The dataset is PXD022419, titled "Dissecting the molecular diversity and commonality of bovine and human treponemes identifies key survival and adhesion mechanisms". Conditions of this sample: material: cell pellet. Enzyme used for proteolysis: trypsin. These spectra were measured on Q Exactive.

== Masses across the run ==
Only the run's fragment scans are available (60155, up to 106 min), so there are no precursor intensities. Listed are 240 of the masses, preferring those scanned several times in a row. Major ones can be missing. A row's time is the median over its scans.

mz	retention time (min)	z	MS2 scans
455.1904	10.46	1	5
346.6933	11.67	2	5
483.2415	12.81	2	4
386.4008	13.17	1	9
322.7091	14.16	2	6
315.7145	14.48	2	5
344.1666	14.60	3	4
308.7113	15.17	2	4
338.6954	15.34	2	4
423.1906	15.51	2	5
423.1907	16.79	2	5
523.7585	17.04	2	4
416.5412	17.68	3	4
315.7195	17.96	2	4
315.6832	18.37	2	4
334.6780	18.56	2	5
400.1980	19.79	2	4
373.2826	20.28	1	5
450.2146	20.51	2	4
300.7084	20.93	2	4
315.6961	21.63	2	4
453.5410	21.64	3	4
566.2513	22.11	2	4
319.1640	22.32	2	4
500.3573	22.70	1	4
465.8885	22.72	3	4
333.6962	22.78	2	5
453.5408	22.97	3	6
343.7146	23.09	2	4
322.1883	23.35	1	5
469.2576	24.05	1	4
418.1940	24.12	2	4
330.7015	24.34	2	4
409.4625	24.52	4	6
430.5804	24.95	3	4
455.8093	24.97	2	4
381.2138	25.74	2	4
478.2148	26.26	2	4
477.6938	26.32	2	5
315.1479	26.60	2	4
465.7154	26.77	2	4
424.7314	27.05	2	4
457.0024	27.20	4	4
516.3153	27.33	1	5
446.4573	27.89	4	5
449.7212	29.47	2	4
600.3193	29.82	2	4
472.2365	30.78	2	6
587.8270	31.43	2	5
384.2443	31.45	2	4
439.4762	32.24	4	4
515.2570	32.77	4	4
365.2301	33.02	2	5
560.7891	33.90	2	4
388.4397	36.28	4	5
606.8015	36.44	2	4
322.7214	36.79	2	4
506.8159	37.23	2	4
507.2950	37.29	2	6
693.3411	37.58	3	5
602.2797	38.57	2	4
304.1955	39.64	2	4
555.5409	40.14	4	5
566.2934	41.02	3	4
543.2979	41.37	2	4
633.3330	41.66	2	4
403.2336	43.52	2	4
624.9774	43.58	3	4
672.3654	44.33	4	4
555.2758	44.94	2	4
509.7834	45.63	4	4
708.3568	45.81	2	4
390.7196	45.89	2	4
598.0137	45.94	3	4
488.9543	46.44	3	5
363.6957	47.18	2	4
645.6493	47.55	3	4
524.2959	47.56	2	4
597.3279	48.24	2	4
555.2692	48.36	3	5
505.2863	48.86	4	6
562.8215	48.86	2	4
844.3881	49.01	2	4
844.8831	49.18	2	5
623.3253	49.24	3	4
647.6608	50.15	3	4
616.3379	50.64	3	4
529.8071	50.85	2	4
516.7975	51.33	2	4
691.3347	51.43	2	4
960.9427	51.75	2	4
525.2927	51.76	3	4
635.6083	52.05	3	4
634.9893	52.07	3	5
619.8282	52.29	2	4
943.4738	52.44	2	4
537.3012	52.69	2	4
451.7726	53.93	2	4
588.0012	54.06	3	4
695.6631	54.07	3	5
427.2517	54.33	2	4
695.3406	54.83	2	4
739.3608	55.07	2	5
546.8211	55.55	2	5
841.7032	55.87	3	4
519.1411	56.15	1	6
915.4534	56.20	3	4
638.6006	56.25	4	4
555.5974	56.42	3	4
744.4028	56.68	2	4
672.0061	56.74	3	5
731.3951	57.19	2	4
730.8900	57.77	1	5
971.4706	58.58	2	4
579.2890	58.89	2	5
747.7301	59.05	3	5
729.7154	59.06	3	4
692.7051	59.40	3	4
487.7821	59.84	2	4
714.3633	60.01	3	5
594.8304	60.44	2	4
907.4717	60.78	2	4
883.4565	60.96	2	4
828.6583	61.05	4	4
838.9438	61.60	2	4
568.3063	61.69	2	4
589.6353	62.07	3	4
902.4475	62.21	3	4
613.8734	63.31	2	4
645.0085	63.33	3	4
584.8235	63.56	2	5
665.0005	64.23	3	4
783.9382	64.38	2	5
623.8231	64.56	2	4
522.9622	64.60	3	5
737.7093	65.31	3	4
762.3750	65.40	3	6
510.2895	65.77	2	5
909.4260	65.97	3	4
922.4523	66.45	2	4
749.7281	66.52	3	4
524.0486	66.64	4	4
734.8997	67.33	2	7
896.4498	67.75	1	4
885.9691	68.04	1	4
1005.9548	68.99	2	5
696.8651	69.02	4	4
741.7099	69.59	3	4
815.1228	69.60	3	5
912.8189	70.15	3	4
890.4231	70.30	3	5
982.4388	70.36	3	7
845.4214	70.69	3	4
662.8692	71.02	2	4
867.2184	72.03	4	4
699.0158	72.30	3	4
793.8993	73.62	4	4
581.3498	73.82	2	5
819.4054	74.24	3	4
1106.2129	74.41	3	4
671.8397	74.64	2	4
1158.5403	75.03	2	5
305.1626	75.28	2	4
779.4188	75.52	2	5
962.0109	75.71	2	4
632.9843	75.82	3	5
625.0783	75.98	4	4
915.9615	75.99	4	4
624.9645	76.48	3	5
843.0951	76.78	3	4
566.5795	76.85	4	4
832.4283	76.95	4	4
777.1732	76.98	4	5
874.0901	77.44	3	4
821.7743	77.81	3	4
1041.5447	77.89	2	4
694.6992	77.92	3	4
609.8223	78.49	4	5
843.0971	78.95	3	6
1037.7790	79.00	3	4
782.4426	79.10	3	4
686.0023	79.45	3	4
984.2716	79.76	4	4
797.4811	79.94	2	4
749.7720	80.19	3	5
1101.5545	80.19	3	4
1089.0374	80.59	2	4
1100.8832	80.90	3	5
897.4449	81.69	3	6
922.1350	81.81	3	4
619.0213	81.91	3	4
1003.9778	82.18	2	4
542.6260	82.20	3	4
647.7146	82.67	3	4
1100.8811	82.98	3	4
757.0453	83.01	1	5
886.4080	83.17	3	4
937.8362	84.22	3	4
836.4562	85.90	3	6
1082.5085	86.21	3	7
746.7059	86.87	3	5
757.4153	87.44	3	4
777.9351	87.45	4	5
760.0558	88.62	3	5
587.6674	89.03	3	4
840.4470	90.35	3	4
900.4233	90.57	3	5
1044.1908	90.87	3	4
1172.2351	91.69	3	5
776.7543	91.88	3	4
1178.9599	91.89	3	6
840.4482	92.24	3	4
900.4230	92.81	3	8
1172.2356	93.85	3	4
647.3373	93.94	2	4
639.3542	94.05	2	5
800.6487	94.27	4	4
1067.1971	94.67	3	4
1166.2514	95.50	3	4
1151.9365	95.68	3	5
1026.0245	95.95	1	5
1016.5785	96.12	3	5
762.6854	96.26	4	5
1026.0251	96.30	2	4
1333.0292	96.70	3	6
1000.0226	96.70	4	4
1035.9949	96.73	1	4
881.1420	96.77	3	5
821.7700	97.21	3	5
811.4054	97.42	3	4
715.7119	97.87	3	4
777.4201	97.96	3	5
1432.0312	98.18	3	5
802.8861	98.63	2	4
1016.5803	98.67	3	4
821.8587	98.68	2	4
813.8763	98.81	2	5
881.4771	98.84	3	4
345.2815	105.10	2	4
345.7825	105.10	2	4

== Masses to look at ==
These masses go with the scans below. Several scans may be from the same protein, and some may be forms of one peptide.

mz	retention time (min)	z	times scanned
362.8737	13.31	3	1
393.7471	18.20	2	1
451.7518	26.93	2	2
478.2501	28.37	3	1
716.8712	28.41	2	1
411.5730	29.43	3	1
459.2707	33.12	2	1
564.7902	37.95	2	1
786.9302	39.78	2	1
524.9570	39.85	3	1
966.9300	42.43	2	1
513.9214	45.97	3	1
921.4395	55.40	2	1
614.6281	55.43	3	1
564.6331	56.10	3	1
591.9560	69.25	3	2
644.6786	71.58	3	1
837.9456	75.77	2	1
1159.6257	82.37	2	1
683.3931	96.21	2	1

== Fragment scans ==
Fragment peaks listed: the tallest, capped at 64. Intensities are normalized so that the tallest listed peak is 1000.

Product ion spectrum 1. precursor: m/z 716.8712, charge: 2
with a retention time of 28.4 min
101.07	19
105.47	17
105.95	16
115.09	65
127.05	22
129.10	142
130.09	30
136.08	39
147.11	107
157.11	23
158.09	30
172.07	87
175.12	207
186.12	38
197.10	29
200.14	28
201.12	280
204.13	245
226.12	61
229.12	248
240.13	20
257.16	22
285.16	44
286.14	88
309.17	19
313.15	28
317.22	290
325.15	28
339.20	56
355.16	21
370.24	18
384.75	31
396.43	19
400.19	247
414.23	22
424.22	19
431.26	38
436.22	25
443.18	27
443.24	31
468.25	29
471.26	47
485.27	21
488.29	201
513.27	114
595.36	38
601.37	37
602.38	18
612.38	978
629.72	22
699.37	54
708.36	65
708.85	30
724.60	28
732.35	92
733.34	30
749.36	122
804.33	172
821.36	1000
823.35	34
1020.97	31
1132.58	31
Ranking:
1. RGSGYGAGDPQLVR, 0.90
Marked peaks: 101.07 (imm(Q)); 136.08 (imm(Y)); 157.11 (y1-H2O+); 158.09 (y1-NH3+); 175.12 (y1+); 197.10 (b2-NH3+); 226.12 (int(PQ)); 257.16 (y2-NH3+); 339.20 (int(PQL)); 370.24 (y3-NH3+); 595.36 (y5-NH3+); 612.38 (y5+); 708.36 (precursor-NH3++); 804.33 (b9-NH3+); 821.36 (b9+); 1132.58 (y11+)

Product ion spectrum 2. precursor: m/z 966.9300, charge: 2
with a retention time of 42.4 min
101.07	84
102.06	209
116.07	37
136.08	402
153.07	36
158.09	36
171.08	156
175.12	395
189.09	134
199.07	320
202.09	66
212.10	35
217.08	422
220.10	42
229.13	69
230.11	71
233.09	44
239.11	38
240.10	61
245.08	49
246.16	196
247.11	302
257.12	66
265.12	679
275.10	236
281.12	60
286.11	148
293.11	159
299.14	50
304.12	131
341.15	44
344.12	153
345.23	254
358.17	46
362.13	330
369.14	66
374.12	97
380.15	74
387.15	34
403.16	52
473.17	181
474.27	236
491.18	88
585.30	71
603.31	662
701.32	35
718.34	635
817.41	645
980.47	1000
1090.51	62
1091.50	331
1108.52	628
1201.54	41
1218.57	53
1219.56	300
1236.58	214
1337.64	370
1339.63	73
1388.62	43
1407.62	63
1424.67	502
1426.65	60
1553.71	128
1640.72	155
Ranking:
1. EYSESTQQYVDEEVAR, 0.99
Marked peaks: 101.07 (imm(Q)); 102.06 (a1+); 136.08 (imm(Y)); 158.09 (y1-NH3+); 171.08 (int(ST-H2O)); 175.12 (y1+); 189.09 (int(ST)); 199.07 (int(SE-H2O)); 212.10 (int(TQ-H2O)); 217.08 (int(SE)); 229.13 (y2-NH3+); 230.11 (int(TQ)); 245.08 (int(DE)); 246.16 (y2+); 257.12 (int(QQ)); 265.12 (a2+); 275.10 (b2-H2O+); 286.11 (int(SES-H2O)); 293.11 (b2+); 304.12 (int(SES)); 345.23 (y3+); 358.17 (int(TQQ)); 362.13 (b3-H2O+); 374.12 (int(DEE)); 380.15 (b3+); 474.27 (y4+); 491.18 (b4-H2O+); 585.30 (y5-H2O+); 603.31 (y5+); 701.32 (y6-NH3+); 718.34 (y6+); 817.41 (y7+); 980.47 (y8+); 1090.51 (y9-H2O+); 1091.50 (y9-NH3+); 1108.52 (y9+); 1218.57 (y10-H2O+); 1219.56 (y10-NH3+); 1236.58 (y10+); 1337.64 (y11+); 1424.67 (y12+); 1553.71 (y13+)

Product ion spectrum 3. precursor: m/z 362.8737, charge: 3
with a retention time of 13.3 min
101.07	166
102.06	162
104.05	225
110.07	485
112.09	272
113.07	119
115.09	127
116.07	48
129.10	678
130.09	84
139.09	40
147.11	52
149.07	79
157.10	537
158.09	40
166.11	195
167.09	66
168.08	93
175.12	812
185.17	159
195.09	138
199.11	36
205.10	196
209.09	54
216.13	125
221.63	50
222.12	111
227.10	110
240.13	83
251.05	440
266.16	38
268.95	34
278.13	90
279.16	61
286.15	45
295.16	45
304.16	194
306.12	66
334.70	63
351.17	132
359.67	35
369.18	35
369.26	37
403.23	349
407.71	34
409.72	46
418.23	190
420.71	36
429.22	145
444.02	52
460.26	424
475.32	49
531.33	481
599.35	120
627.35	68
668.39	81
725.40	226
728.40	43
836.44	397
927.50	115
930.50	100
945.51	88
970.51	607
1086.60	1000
Ranking:
1. VIREEERR, 0.95
Marked peaks: 102.06 (imm(E)); 112.09 (imm(R-NH3)); 158.09 (y1-NH3+); 166.11 (y2++); 175.12 (y1+); 185.17 (a2+); 221.63 (y3-H2O++); 222.12 (y3-NH3++); 286.15 (y4-H2O++); 295.16 (y4++); 351.17 (y5-NH3++); 359.67 (y5++); 369.26 (b3+); 429.22 (y6-NH3++); 460.26 (y3+); 599.35 (a5+); 627.35 (b5+); 970.51 (y7-NH3+); 1086.60 (precursor+)
Probable second peptide in the scan: TMQGHKVER [z=3] - 304.16 (y2+); 403.23 (y3+); 531.33 (y4+); 668.39 (y5+); 725.40 (y6+)

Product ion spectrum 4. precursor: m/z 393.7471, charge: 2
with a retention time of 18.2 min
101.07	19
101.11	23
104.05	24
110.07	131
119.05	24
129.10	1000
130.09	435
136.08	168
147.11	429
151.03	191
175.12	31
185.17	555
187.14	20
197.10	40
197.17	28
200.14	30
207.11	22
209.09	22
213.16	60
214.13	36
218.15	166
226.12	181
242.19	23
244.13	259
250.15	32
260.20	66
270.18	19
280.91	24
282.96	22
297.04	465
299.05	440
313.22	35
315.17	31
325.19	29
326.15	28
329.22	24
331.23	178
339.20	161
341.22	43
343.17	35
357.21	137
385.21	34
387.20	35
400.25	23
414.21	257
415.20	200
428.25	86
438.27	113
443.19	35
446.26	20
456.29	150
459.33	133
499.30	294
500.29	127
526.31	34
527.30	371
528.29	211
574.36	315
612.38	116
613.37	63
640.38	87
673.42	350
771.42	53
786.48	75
Ranking:
1. GREAILK, 0.75
Marked peaks: 101.11 (imm(K)); 129.10 (y1-H2O+); 130.09 (y1-NH3+); 147.11 (y1+); 197.10 (b2-NH3+); 214.13 (b2+); 242.19 (y2-H2O+); 260.20 (y2+); 326.15 (b3-NH3+); 343.17 (b3+); 414.21 (b4+); 499.30 (a5+); 527.30 (b5+); 612.38 (a6+); 640.38 (b6+); 786.48 (precursor+)

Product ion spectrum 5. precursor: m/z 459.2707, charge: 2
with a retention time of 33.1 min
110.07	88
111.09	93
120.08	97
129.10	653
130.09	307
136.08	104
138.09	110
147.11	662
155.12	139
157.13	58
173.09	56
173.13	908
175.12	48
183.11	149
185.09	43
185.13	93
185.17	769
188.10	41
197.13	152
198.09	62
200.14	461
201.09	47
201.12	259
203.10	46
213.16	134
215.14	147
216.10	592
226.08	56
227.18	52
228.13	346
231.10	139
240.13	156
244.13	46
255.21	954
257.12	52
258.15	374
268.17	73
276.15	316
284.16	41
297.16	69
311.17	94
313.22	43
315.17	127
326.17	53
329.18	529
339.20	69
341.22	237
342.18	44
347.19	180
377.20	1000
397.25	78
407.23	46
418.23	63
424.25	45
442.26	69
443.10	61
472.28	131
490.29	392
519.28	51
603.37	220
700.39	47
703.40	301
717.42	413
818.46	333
Ranking:
1. VTNLLTEK, 0.99
Marked peaks: 129.10 (y1-H2O+); 130.09 (y1-NH3+); 147.11 (y1+); 173.13 (a2+); 183.11 (b2-H2O+); 188.10 (int(TN-CO)); 197.13 (int(LT-H2O)); 198.09 (int(TN-H2O)); 200.14 (int(NL-CO)); 201.12 (b2+); 203.10 (int(TE-CO)); 215.14 (int(LT)); 216.10 (int(TN)); 227.18 (int(LL)); 228.13 (int(NL)); 231.10 (int(TE)); 258.15 (y2-H2O+); 276.15 (y2+); 297.16 (b3-H2O+); 311.17 (int(TNL-H2O)); 315.17 (b3+); 329.18 (int(TNL)); 341.22 (int(NLL)); 377.20 (y3+); 442.26 (int(TNLL)); 472.28 (y4-H2O+); 490.29 (y4+); 603.37 (y5+); 700.39 (y6-NH3+); 717.42 (y6+); 818.46 (y7+)

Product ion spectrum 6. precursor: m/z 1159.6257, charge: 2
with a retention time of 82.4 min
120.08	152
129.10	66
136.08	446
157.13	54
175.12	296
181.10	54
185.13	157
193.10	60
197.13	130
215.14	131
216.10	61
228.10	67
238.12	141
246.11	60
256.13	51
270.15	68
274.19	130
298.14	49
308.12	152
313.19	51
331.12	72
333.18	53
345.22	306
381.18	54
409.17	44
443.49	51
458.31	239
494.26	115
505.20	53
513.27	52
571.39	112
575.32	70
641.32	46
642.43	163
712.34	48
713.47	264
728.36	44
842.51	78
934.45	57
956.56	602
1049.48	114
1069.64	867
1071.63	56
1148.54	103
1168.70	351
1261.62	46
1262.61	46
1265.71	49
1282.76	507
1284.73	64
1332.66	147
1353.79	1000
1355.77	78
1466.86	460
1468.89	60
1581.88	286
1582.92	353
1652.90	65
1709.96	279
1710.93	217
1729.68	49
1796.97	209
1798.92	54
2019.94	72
Ranking:
1. ITSGYSGADLANVINEAALLAVR, 0.99
Marked peaks: 136.08 (imm(Y)); 175.12 (y1+); 197.13 (b2-H2O+); 215.14 (b2+); 216.10 (int(SGA)); 228.10 (int(TSG-H2O)); 246.11 (int(TSG)); 274.19 (y2+); 308.12 (int(SGY)); 331.12 (int(SGAD)); 345.22 (y3+); 409.17 (int(TSGY)); 458.31 (y4+); 571.39 (y5+); 642.43 (y6+); 713.47 (y7+); 842.51 (y8+); 956.56 (y9+); 1069.64 (y10+); 1168.70 (y11+); 1265.71 (y12-NH3+); 1282.76 (y12+); 1353.79 (y13+); 1466.86 (y14+); 1581.88 (y15+); 1709.96 (y17+); 1796.97 (y18+)
Probable second peptide in the scan: IAFDSIEIDAKEYLIGPTAVALVDTEEANTAAK [z=3] - 185.13 (b2+); 934.45 (y9+); 1049.48 (y10+); 1148.54 (y11+); 1261.62 (y12+); 1332.66 (b12+)

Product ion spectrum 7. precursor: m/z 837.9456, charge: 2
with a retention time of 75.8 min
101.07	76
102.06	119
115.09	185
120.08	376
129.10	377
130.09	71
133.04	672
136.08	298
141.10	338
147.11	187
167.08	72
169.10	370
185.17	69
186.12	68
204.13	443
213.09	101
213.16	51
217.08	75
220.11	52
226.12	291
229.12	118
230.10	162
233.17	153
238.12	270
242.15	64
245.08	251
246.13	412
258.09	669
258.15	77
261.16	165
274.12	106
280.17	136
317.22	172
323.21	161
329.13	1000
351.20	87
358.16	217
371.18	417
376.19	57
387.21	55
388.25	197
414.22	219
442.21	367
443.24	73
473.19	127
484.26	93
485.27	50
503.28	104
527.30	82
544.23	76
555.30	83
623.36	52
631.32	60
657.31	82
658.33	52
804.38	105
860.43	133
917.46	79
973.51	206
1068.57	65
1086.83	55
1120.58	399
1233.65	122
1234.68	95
Ranking:
1. APC(cam)IIFIDELDAIGK, 0.70
2. APC(cam)IIFIDEIDAIGK, 0.25
Marked peaks (best match): 102.06 (imm(E)); 120.08 (imm(F)); 129.10 (y1-H2O+); 130.09 (y1-NH3+); 133.04 (imm(C(cam))); 141.10 (a2+); 147.11 (y1+); 169.10 (b2+); 186.12 (y2-H2O+); 204.13 (y2+); 242.15 (int(AIG)); 317.22 (y3+); 329.13 (b3+); 358.16 (int(IDE)); 371.18 (int(PC(cam)I)); 376.19 (int(FID)); 387.21 (int(C(cam)II)); 388.25 (y4+); 414.22 (a4+); 442.21 (b4+); 473.19 (int(DELD)); 484.26 (int(PC(cam)II)); 485.27 (y5-H2O+); 503.28 (y5+); 527.30 (a5+); 555.30 (b5+); 631.32 (int(PC(cam)IIF)); 860.43 (y8+); 973.51 (y9+); 1120.58 (y10+); 1233.65 (y11+)

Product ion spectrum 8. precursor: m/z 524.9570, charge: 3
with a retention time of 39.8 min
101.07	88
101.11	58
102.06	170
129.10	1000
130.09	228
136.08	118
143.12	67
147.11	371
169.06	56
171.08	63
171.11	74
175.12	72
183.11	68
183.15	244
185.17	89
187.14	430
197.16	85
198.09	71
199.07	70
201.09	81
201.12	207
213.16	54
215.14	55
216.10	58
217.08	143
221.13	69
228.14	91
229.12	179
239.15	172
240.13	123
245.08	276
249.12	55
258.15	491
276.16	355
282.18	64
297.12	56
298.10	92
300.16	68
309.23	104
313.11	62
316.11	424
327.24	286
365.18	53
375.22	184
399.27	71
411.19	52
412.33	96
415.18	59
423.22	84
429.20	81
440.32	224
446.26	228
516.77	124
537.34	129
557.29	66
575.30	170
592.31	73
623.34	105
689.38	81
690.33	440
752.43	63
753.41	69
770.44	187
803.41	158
Ranking:
1. KVVINTDLDEAVEK, 0.99
Marked peaks: 101.11 (a1+); 102.06 (imm(E)); 129.10 (y1-H2O+); 130.09 (y1-NH3+); 147.11 (y1+); 258.15 (y2-H2O+); 276.16 (y2+); 298.10 (int(DEA-H2O)); 300.16 (int(EAV)); 309.23 (b3-H2O+); 316.11 (int(DEA)); 327.24 (b3+); 375.22 (y3+); 412.33 (a4+); 415.18 (int(DEAV)); 429.20 (int(LDEA)); 440.32 (b4+); 446.26 (y4+); 537.34 (b5-NH3+); 557.29 (y5-H2O+); 575.30 (y5+); 690.33 (y6+); 752.43 (b7-H2O+); 753.41 (b7-NH3+); 770.44 (b7+); 803.41 (y7+)

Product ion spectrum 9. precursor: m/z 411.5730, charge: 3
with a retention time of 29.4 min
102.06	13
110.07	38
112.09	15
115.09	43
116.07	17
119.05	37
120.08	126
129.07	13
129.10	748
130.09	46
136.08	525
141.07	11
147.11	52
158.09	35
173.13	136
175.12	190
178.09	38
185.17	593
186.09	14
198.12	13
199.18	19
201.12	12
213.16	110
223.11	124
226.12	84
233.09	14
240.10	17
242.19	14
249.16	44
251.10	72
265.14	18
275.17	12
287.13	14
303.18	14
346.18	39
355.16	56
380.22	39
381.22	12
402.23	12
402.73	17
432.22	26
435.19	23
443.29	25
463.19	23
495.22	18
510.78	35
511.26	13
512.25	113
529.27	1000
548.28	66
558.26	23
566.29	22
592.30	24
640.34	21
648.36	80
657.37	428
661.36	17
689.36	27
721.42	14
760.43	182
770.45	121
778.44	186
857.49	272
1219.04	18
Ranking:
1. VIYSIKPQER, 0.99
Marked peaks: 102.06 (imm(E)); 112.09 (imm(R-NH3)); 136.08 (imm(Y)); 158.09 (y1-NH3+); 173.13 (int(SI-CO)); 175.12 (y1+); 185.17 (a2+); 198.12 (int(PQ-CO)); 201.12 (int(SI)); 213.16 (b2+); 223.11 (int(YS-CO)); 226.12 (int(PQ)); 233.09 (int(YS-H2O)); 242.19 (int(IK)); 251.10 (int(YS)); 265.14 (y4++); 287.13 (y2-NH3+); 355.16 (int(PQE)); 432.22 (y3+); 510.78 (y8++); 511.26 (y4-H2O+); 512.25 (y4-NH3+); 529.27 (y4+); 640.34 (y5-NH3+); 657.37 (y5+); 770.45 (y6+); 857.49 (y7+)

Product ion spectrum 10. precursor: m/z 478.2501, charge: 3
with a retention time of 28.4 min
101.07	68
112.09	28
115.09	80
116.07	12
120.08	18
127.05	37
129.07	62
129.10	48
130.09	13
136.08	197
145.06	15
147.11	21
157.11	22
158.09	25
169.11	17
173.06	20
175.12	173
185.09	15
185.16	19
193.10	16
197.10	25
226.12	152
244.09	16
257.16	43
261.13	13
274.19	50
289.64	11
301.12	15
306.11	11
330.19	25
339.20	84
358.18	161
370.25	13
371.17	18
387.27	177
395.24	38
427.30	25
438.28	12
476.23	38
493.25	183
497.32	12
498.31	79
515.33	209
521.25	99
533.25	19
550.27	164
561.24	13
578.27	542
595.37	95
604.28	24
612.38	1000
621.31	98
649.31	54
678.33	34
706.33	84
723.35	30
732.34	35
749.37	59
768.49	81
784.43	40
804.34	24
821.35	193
Same neutral mass as scan 1, in a different charge state and at about the same time. Recurring here: that scan's b9+, y1+ and y5+.
Ranking:
1. RGSGYGAGDPQLVR, 0.99
Marked peaks: 101.07 (imm(Q)); 112.09 (imm(R-NH3)); 127.05 (int(GS-H2O)); 129.07 (int(GA)); 136.08 (imm(Y)); 145.06 (int(GS)); 157.11 (y1-H2O+); 158.09 (y1-NH3+); 173.06 (int(GD)); 175.12 (y1+); 197.10 (b2-NH3+); 226.12 (int(PQ)); 244.09 (int(AGD)); 257.16 (y2-NH3+); 261.13 (b5++); 274.19 (y2+); 289.64 (b6++); 301.12 (int(GAGD)); 330.19 (a4+); 339.20 (int(PQL)); 358.18 (b4+); 370.25 (y3-NH3+); 387.27 (y3+); 438.28 (int(PQLV)); 493.25 (a5+); 497.32 (y4-H2O+); 498.31 (y4-NH3+); 515.33 (y4+); 521.25 (b5+); 550.27 (a6+); 561.24 (b6-NH3+); 578.27 (b6+); 612.38 (y5+); 621.31 (a7+); 649.31 (b7+); 678.33 (a8+); 706.33 (b8+); 784.43 (y7+); 804.34 (b9-NH3+); 821.35 (b9+)

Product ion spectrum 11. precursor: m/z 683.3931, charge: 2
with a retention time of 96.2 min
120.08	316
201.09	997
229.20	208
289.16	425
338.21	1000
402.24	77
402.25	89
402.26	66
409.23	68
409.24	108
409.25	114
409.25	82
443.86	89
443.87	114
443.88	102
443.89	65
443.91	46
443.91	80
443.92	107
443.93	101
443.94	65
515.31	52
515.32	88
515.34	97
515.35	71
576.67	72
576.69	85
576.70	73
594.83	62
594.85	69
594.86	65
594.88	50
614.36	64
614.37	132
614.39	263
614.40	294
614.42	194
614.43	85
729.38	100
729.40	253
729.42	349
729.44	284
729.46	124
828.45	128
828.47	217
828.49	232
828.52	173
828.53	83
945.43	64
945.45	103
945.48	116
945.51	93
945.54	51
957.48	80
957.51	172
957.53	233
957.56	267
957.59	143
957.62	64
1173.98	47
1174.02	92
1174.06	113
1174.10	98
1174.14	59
Ranking:
1. (pyro)-QLLAEVDVLLGGR, 0.99
Marked peaks: 289.16 (y3+); 338.21 (b3+); 402.25 (y4+); 409.25 (b4+); 515.32 (y5+); 614.40 (y6+); 729.42 (y7+); 828.49 (y8+); 957.53 (y9+)

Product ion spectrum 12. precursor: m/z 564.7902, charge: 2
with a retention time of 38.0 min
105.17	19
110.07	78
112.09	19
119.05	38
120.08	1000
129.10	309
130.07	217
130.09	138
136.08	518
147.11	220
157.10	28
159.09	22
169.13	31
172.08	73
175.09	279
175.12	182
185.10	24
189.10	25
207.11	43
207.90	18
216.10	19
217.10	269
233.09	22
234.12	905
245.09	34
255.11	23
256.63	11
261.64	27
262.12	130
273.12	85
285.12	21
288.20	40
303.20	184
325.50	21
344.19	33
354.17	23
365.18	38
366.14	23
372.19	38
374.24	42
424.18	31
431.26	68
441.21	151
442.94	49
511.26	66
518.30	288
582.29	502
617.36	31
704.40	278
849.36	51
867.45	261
Ranking:
1. NFYSVSGAGVK, 0.99
Marked peaks: 120.08 (imm(F)); 129.10 (y1-H2O+); 130.09 (y1-NH3+); 136.08 (imm(Y)); 147.11 (y1+); 157.10 (int(GV)); 216.10 (int(SGA)); 234.12 (a2+); 245.09 (b2-NH3+); 262.12 (b2+); 273.12 (int(SGAG)); 303.20 (y3+); 344.19 (y8-NH3++); 374.24 (y4+); 431.26 (y5+); 518.30 (y6+); 617.36 (y7+); 704.40 (y8+); 867.45 (y9+)

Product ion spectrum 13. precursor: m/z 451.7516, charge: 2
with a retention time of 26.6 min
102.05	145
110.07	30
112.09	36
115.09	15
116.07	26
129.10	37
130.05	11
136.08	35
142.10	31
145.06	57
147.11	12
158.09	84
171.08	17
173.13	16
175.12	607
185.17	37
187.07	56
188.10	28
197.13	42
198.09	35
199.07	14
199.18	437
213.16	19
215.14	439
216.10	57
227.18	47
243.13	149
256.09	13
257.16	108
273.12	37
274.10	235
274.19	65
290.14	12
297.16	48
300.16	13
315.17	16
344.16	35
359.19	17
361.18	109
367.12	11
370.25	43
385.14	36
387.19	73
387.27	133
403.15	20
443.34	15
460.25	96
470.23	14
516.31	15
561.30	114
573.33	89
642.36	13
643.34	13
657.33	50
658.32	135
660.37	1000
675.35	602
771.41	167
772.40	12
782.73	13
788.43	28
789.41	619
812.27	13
Ranking:
1. IESGEIVR, 0.99
Marked peaks: 102.05 (imm(E)); 112.09 (imm(R-NH3)); 145.06 (int(SG)); 158.09 (y1-NH3+); 175.12 (y1+); 185.17 (int(IV-CO)); 187.07 (int(GE)); 213.16 (int(IV)); 215.14 (a2+); 243.13 (b2+); 257.16 (y2-NH3+); 274.10 (int(ESG)); 274.19 (y2+); 300.16 (int(GEI)); 359.19 (a4+); 370.25 (y3-NH3+); 387.19 (b4+); 387.27 (y3+); 403.15 (int(ESGE)); 516.31 (y4+); 573.33 (y5+); 642.36 (y6-H2O+); 643.34 (y6-NH3+); 660.37 (y6+); 771.41 (y7-H2O+); 789.41 (y7+)
Probable second peptide in the scan: LINTVADR [z=2] - 227.18 (b2+); 290.14 (y2+); 361.18 (y3+); 460.25 (y4+); 561.30 (y5+); 675.35 (y6+); 788.43 (y7+)

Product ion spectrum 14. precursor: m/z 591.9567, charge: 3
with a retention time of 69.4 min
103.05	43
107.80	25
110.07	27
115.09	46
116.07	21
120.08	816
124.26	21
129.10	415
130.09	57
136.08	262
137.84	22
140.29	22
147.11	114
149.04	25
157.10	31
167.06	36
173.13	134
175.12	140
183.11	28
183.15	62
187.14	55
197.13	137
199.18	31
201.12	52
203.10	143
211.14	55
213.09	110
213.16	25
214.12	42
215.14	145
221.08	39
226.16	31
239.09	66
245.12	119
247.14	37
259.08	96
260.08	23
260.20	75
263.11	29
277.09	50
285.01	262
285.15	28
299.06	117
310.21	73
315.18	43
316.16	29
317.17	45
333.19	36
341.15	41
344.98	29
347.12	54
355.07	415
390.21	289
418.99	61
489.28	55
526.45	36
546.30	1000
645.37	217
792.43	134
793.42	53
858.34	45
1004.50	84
Ranking:
1. ISGSDFVEM(ox)FVGVGASR, 0.99
Marked peaks: 120.08 (imm(F)); 129.10 (int(VG-CO)); 157.10 (int(VG)); 173.13 (a2+); 175.12 (y1+); 183.11 (b2-H2O+); 201.12 (b2+); 214.12 (int(GVG)); 245.12 (y2-NH3+); 247.14 (int(FV)); 259.08 (int(EM(ox)-H2O)); 277.09 (int(EM(ox))); 285.15 (int(GVGA)); 315.18 (y3-H2O+); 316.16 (y3-NH3+); 333.19 (y3+); 347.12 (int(SGSD)); 390.21 (y4+); 489.28 (y5+); 546.30 (y6+); 645.37 (y7+); 792.43 (y8+)

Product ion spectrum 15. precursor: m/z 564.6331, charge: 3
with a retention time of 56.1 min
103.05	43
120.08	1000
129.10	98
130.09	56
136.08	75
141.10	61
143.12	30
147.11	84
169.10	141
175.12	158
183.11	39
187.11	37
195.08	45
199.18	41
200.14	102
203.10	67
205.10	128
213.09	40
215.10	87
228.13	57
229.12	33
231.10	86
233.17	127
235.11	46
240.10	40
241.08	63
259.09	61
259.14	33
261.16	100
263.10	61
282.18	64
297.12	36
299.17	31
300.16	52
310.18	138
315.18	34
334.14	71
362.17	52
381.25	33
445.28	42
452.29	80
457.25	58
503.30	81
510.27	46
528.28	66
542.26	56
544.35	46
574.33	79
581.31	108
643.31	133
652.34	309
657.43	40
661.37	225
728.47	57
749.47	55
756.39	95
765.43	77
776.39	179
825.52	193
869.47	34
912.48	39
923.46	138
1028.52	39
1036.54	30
Ranking:
1. NLEQGIIFDSAQTVR with an M+1 precursor, 0.90
Marked peaks: 120.08 (imm(F)); 175.12 (y1+); 200.14 (a2+); 228.13 (b2+); 299.17 (int(QGI)); 503.30 (y4+); 510.27 (y9-NH3++); 542.26 (b5+); 574.33 (y5+); 661.37 (y6+); 776.39 (y7+); 923.46 (y8+); 1036.54 (y9+)
Probable second peptide in the scan: FGVPAIVAINK [z=2] - 147.11 (y1+); 205.10 (b2+); 261.16 (y2+); 445.28 (y4+); 544.35 (y5+); 657.43 (y6+); 728.47 (y7+); 825.52 (y8+)

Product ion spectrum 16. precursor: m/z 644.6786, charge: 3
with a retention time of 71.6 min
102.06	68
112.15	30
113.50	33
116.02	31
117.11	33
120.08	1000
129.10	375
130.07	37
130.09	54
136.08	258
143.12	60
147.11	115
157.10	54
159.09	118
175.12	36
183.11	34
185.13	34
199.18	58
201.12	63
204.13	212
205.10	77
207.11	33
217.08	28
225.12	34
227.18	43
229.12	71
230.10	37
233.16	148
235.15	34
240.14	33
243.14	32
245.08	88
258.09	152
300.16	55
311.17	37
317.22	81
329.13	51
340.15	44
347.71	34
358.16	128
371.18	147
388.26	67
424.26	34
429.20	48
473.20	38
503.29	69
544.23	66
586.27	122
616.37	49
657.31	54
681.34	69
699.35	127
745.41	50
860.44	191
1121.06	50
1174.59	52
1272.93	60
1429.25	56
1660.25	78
Ranking:
1. EKAPC(cam)IIFIDELDAIGK, 0.70
2. EKAPC(cam)IIFIDEIDAIGK, 0.25
Marked peaks (best match): 102.06 (a1+); 120.08 (imm(F)); 129.10 (y1-H2O+); 130.09 (y1-NH3+); 147.11 (y1+); 185.13 (int(AI)); 199.18 (int(II-CO)); 201.12 (int(ID-CO)); 204.13 (y2+); 217.08 (int(DE-CO)); 227.18 (int(II)); 229.12 (int(ID)); 230.10 (int(PC(cam)-CO)); 240.14 (b2-H2O+); 243.14 (y5-H2O++); 245.08 (int(DE)); 258.09 (int(PC(cam))); 300.16 (int(LDA)); 311.17 (b3-H2O+); 317.22 (y3+); 329.13 (int(APC(cam))); 340.15 (int(IDE-H2O)); 358.16 (int(IDE)); 371.18 (int(PC(cam)I)); 388.26 (y4+); 503.29 (y5+); 586.27 (b5+); 616.37 (y6+); 681.34 (b6-H2O+); 699.35 (b6+); 745.41 (y7+); 860.44 (y8+)

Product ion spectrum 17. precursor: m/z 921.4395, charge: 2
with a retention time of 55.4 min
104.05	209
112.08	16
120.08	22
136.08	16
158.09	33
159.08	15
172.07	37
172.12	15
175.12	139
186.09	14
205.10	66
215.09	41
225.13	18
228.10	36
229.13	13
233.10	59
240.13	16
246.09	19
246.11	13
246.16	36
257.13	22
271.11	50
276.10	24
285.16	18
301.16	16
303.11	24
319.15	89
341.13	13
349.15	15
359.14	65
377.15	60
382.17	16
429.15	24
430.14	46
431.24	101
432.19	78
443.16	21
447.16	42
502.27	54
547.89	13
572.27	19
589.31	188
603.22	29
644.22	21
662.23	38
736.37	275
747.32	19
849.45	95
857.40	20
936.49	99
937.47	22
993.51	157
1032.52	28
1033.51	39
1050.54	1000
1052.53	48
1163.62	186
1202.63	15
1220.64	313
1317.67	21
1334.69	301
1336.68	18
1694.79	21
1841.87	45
Ranking:
1. MTSGMNGLGGSIFSAGQAR, 0.99
Marked peaks: 104.05 (imm(M)); 120.08 (imm(F)); 158.09 (y1-NH3+); 159.08 (int(SA)); 172.07 (int(NG)); 175.12 (y1+); 186.09 (int(GQ)); 205.10 (a2+); 215.09 (b2-H2O+); 228.10 (int(TSG-H2O)); 229.13 (y2-NH3+); 233.10 (b2+); 246.11 (int(TSG)); 246.16 (y2+); 257.13 (int(AGQ)); 276.10 (int(SGM)); 285.16 (int(NGL)); 303.11 (int(GMN)); 349.15 (a4+); 359.14 (b4-H2O+); 377.15 (b4+); 431.24 (y4+); 502.27 (y5+); 572.27 (y6-NH3+); 589.31 (y6+); 662.23 (b7-NH3+); 736.37 (y7+); 849.45 (y8+); 936.49 (y9+); 993.51 (y10+); 1032.52 (y11-H2O+); 1033.51 (y11-NH3+); 1050.54 (y11+); 1163.62 (y12+); 1202.63 (y13-H2O+); 1220.64 (y13+); 1317.67 (y14-NH3+); 1334.69 (y14+); 1841.87 (precursor+)

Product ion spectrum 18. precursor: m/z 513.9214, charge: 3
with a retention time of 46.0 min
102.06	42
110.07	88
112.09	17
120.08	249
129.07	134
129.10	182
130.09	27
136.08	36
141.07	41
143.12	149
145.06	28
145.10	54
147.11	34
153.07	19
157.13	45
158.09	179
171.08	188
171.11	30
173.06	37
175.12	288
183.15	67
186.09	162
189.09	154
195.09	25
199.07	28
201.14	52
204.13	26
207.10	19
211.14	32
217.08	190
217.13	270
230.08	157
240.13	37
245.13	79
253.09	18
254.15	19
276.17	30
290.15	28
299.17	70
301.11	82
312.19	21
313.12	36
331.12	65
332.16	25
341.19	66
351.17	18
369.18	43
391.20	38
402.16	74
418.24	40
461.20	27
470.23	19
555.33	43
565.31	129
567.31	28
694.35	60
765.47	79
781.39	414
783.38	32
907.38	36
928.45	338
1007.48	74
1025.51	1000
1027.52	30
Ranking:
1. TDNAIPFSEFKDR, 0.99
Marked peaks: 102.06 (imm(E)); 112.09 (imm(R-NH3)); 120.08 (imm(F)); 158.09 (y1-NH3+); 175.12 (y1+); 183.15 (int(IP-CO)); 186.09 (int(NA)); 189.09 (a2+); 199.07 (b2-H2O+); 211.14 (int(IP)); 217.08 (b2+); 217.13 (int(PF-CO)); 230.08 (int(DN)); 245.13 (int(PF)); 276.17 (int(FK)); 290.15 (y2+); 299.17 (int(NAI)); 301.11 (int(DNA)); 313.12 (b3-H2O+); 331.12 (b3+); 332.16 (int(PFS)); 391.20 (y6++); 402.16 (b4+); 418.24 (y3+); 461.20 (int(PFSE)); 565.31 (y4+); 694.35 (y5+); 781.39 (y6+); 928.45 (y7+); 1025.51 (y8+)

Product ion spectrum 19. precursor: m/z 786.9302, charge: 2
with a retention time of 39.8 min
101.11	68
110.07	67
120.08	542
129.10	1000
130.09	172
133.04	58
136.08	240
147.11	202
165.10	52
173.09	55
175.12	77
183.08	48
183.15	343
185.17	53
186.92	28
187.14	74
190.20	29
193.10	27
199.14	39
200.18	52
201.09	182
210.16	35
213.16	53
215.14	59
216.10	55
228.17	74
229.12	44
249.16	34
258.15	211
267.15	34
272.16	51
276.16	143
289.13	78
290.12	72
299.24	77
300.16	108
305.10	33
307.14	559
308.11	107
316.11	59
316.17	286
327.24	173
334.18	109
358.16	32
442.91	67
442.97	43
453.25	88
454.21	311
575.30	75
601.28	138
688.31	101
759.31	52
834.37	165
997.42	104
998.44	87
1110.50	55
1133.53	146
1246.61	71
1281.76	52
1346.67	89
Same neutral mass as scan 8, in a different charge state and at about the same time. Recurring here: that scan's b3+, y1+, y2+ and y5+.
Ranking:
1. KVVINTDLDEAVEK, 0.90
Marked peaks: 101.11 (a1+); 129.10 (y1-H2O+); 130.09 (y1-NH3+); 147.11 (y1+); 200.18 (a2+); 210.16 (b2-H2O+); 228.17 (b2+); 258.15 (y2-H2O+); 276.16 (y2+); 299.24 (a3+); 327.24 (b3+); 575.30 (y5+); 1133.53 (y10+); 1246.61 (y11+)

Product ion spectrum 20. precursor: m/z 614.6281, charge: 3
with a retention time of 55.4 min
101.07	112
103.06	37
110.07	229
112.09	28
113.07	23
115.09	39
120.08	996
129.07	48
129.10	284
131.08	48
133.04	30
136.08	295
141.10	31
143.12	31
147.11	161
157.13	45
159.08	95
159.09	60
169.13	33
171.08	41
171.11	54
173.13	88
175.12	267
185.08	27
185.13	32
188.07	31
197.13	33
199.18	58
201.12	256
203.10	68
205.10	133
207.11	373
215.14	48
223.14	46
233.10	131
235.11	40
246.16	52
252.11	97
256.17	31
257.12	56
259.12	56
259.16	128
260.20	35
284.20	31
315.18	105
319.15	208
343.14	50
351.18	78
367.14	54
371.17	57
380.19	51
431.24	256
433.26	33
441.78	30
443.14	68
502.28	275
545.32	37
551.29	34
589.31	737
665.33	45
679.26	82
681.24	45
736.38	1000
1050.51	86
Same neutral mass as scan 17, at another charge and at about the same time. Recurring here: that scan's b2+, y1+, y2+, y4+, y5+, y6+ and y7+.
Ranking:
1. MTSGMNGLGGSIFSAGQAR, 0.99
Marked peaks: 101.07 (imm(Q)); 112.09 (imm(R-NH3)); 120.08 (imm(F)); 129.07 (int(AG)); 131.08 (int(SA-CO)); 143.12 (int(GL-CO)); 159.08 (int(SA)); 171.11 (int(GL)); 173.13 (int(SI-CO)); 175.12 (y1+); 201.12 (int(SI)); 205.10 (a2+); 207.11 (int(FS-CO)); 233.10 (b2+); 235.11 (int(FS)); 246.16 (y2+); 257.12 (int(AGQ)); 431.24 (y4+); 502.28 (y5+); 589.31 (y6+); 679.26 (b7+); 736.38 (y7+)

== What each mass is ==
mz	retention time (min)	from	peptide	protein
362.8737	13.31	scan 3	VIREEERR	ftsH
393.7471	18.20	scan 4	GREAILK (uncertain)	ftsH, if the peptide is right
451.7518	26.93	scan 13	IESGEIVR	ftsH
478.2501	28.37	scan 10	RGSGYGAGDPQLVR	ftsH
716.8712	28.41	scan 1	RGSGYGAGDPQLVR	ftsH
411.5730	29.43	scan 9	VIYSIKPQER	ftsH
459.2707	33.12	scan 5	VTNLLTEK	ftsH
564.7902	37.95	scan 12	NFYSVSGAGVK	DUF5723 domain-containing protein (A0A0B7GU13)
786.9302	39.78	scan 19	KVVINTDLDEAVEK	ftsH
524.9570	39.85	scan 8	KVVINTDLDEAVEK	ftsH
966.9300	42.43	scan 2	EYSESTQQYVDEEVAR	ftsH
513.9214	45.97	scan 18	TDNAIPFSEFKDR	ftsH
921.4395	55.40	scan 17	MTSGMNGLGGSIFSAGQAR	ftsH
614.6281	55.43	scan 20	MTSGMNGLGGSIFSAGQAR	ftsH
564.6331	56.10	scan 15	NLEQGIIFDSAQTVR with an M+1 precursor	Uncharacterized protein (A0A0B7GX59)
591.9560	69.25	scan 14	ISGSDFVEM(ox)FVGVGASR	ftsH
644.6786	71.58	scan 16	EKAPC(cam)IIFIDELDAIGK (I or L uncertain)	ftsH
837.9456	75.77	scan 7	APC(cam)IIFIDELDAIGK (I or L uncertain)	ftsH
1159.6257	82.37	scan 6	ITSGYSGADLANVINEAALLAVR	ftsH
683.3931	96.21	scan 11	(pyro)-QLLAEVDVLLGGR	ftsH

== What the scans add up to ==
- Scans 1, 2, 3, 5, 6, 7, 8, 9, 10, 11, 13, 14, 16, 17, 18, 19 and 20: 14 peptides of ATP-dependent zinc metalloprotease FtsH (ftsH, A0A0B7GPU4, Treponema phagedenis). These scans cover residues 62-82, 137-146, 173-191, 269-285, 295-311, 404-426, 430-443, 454-461, 514-526, 572-601 and 610-617 of its 678 residues. Scan 4 may belong here too.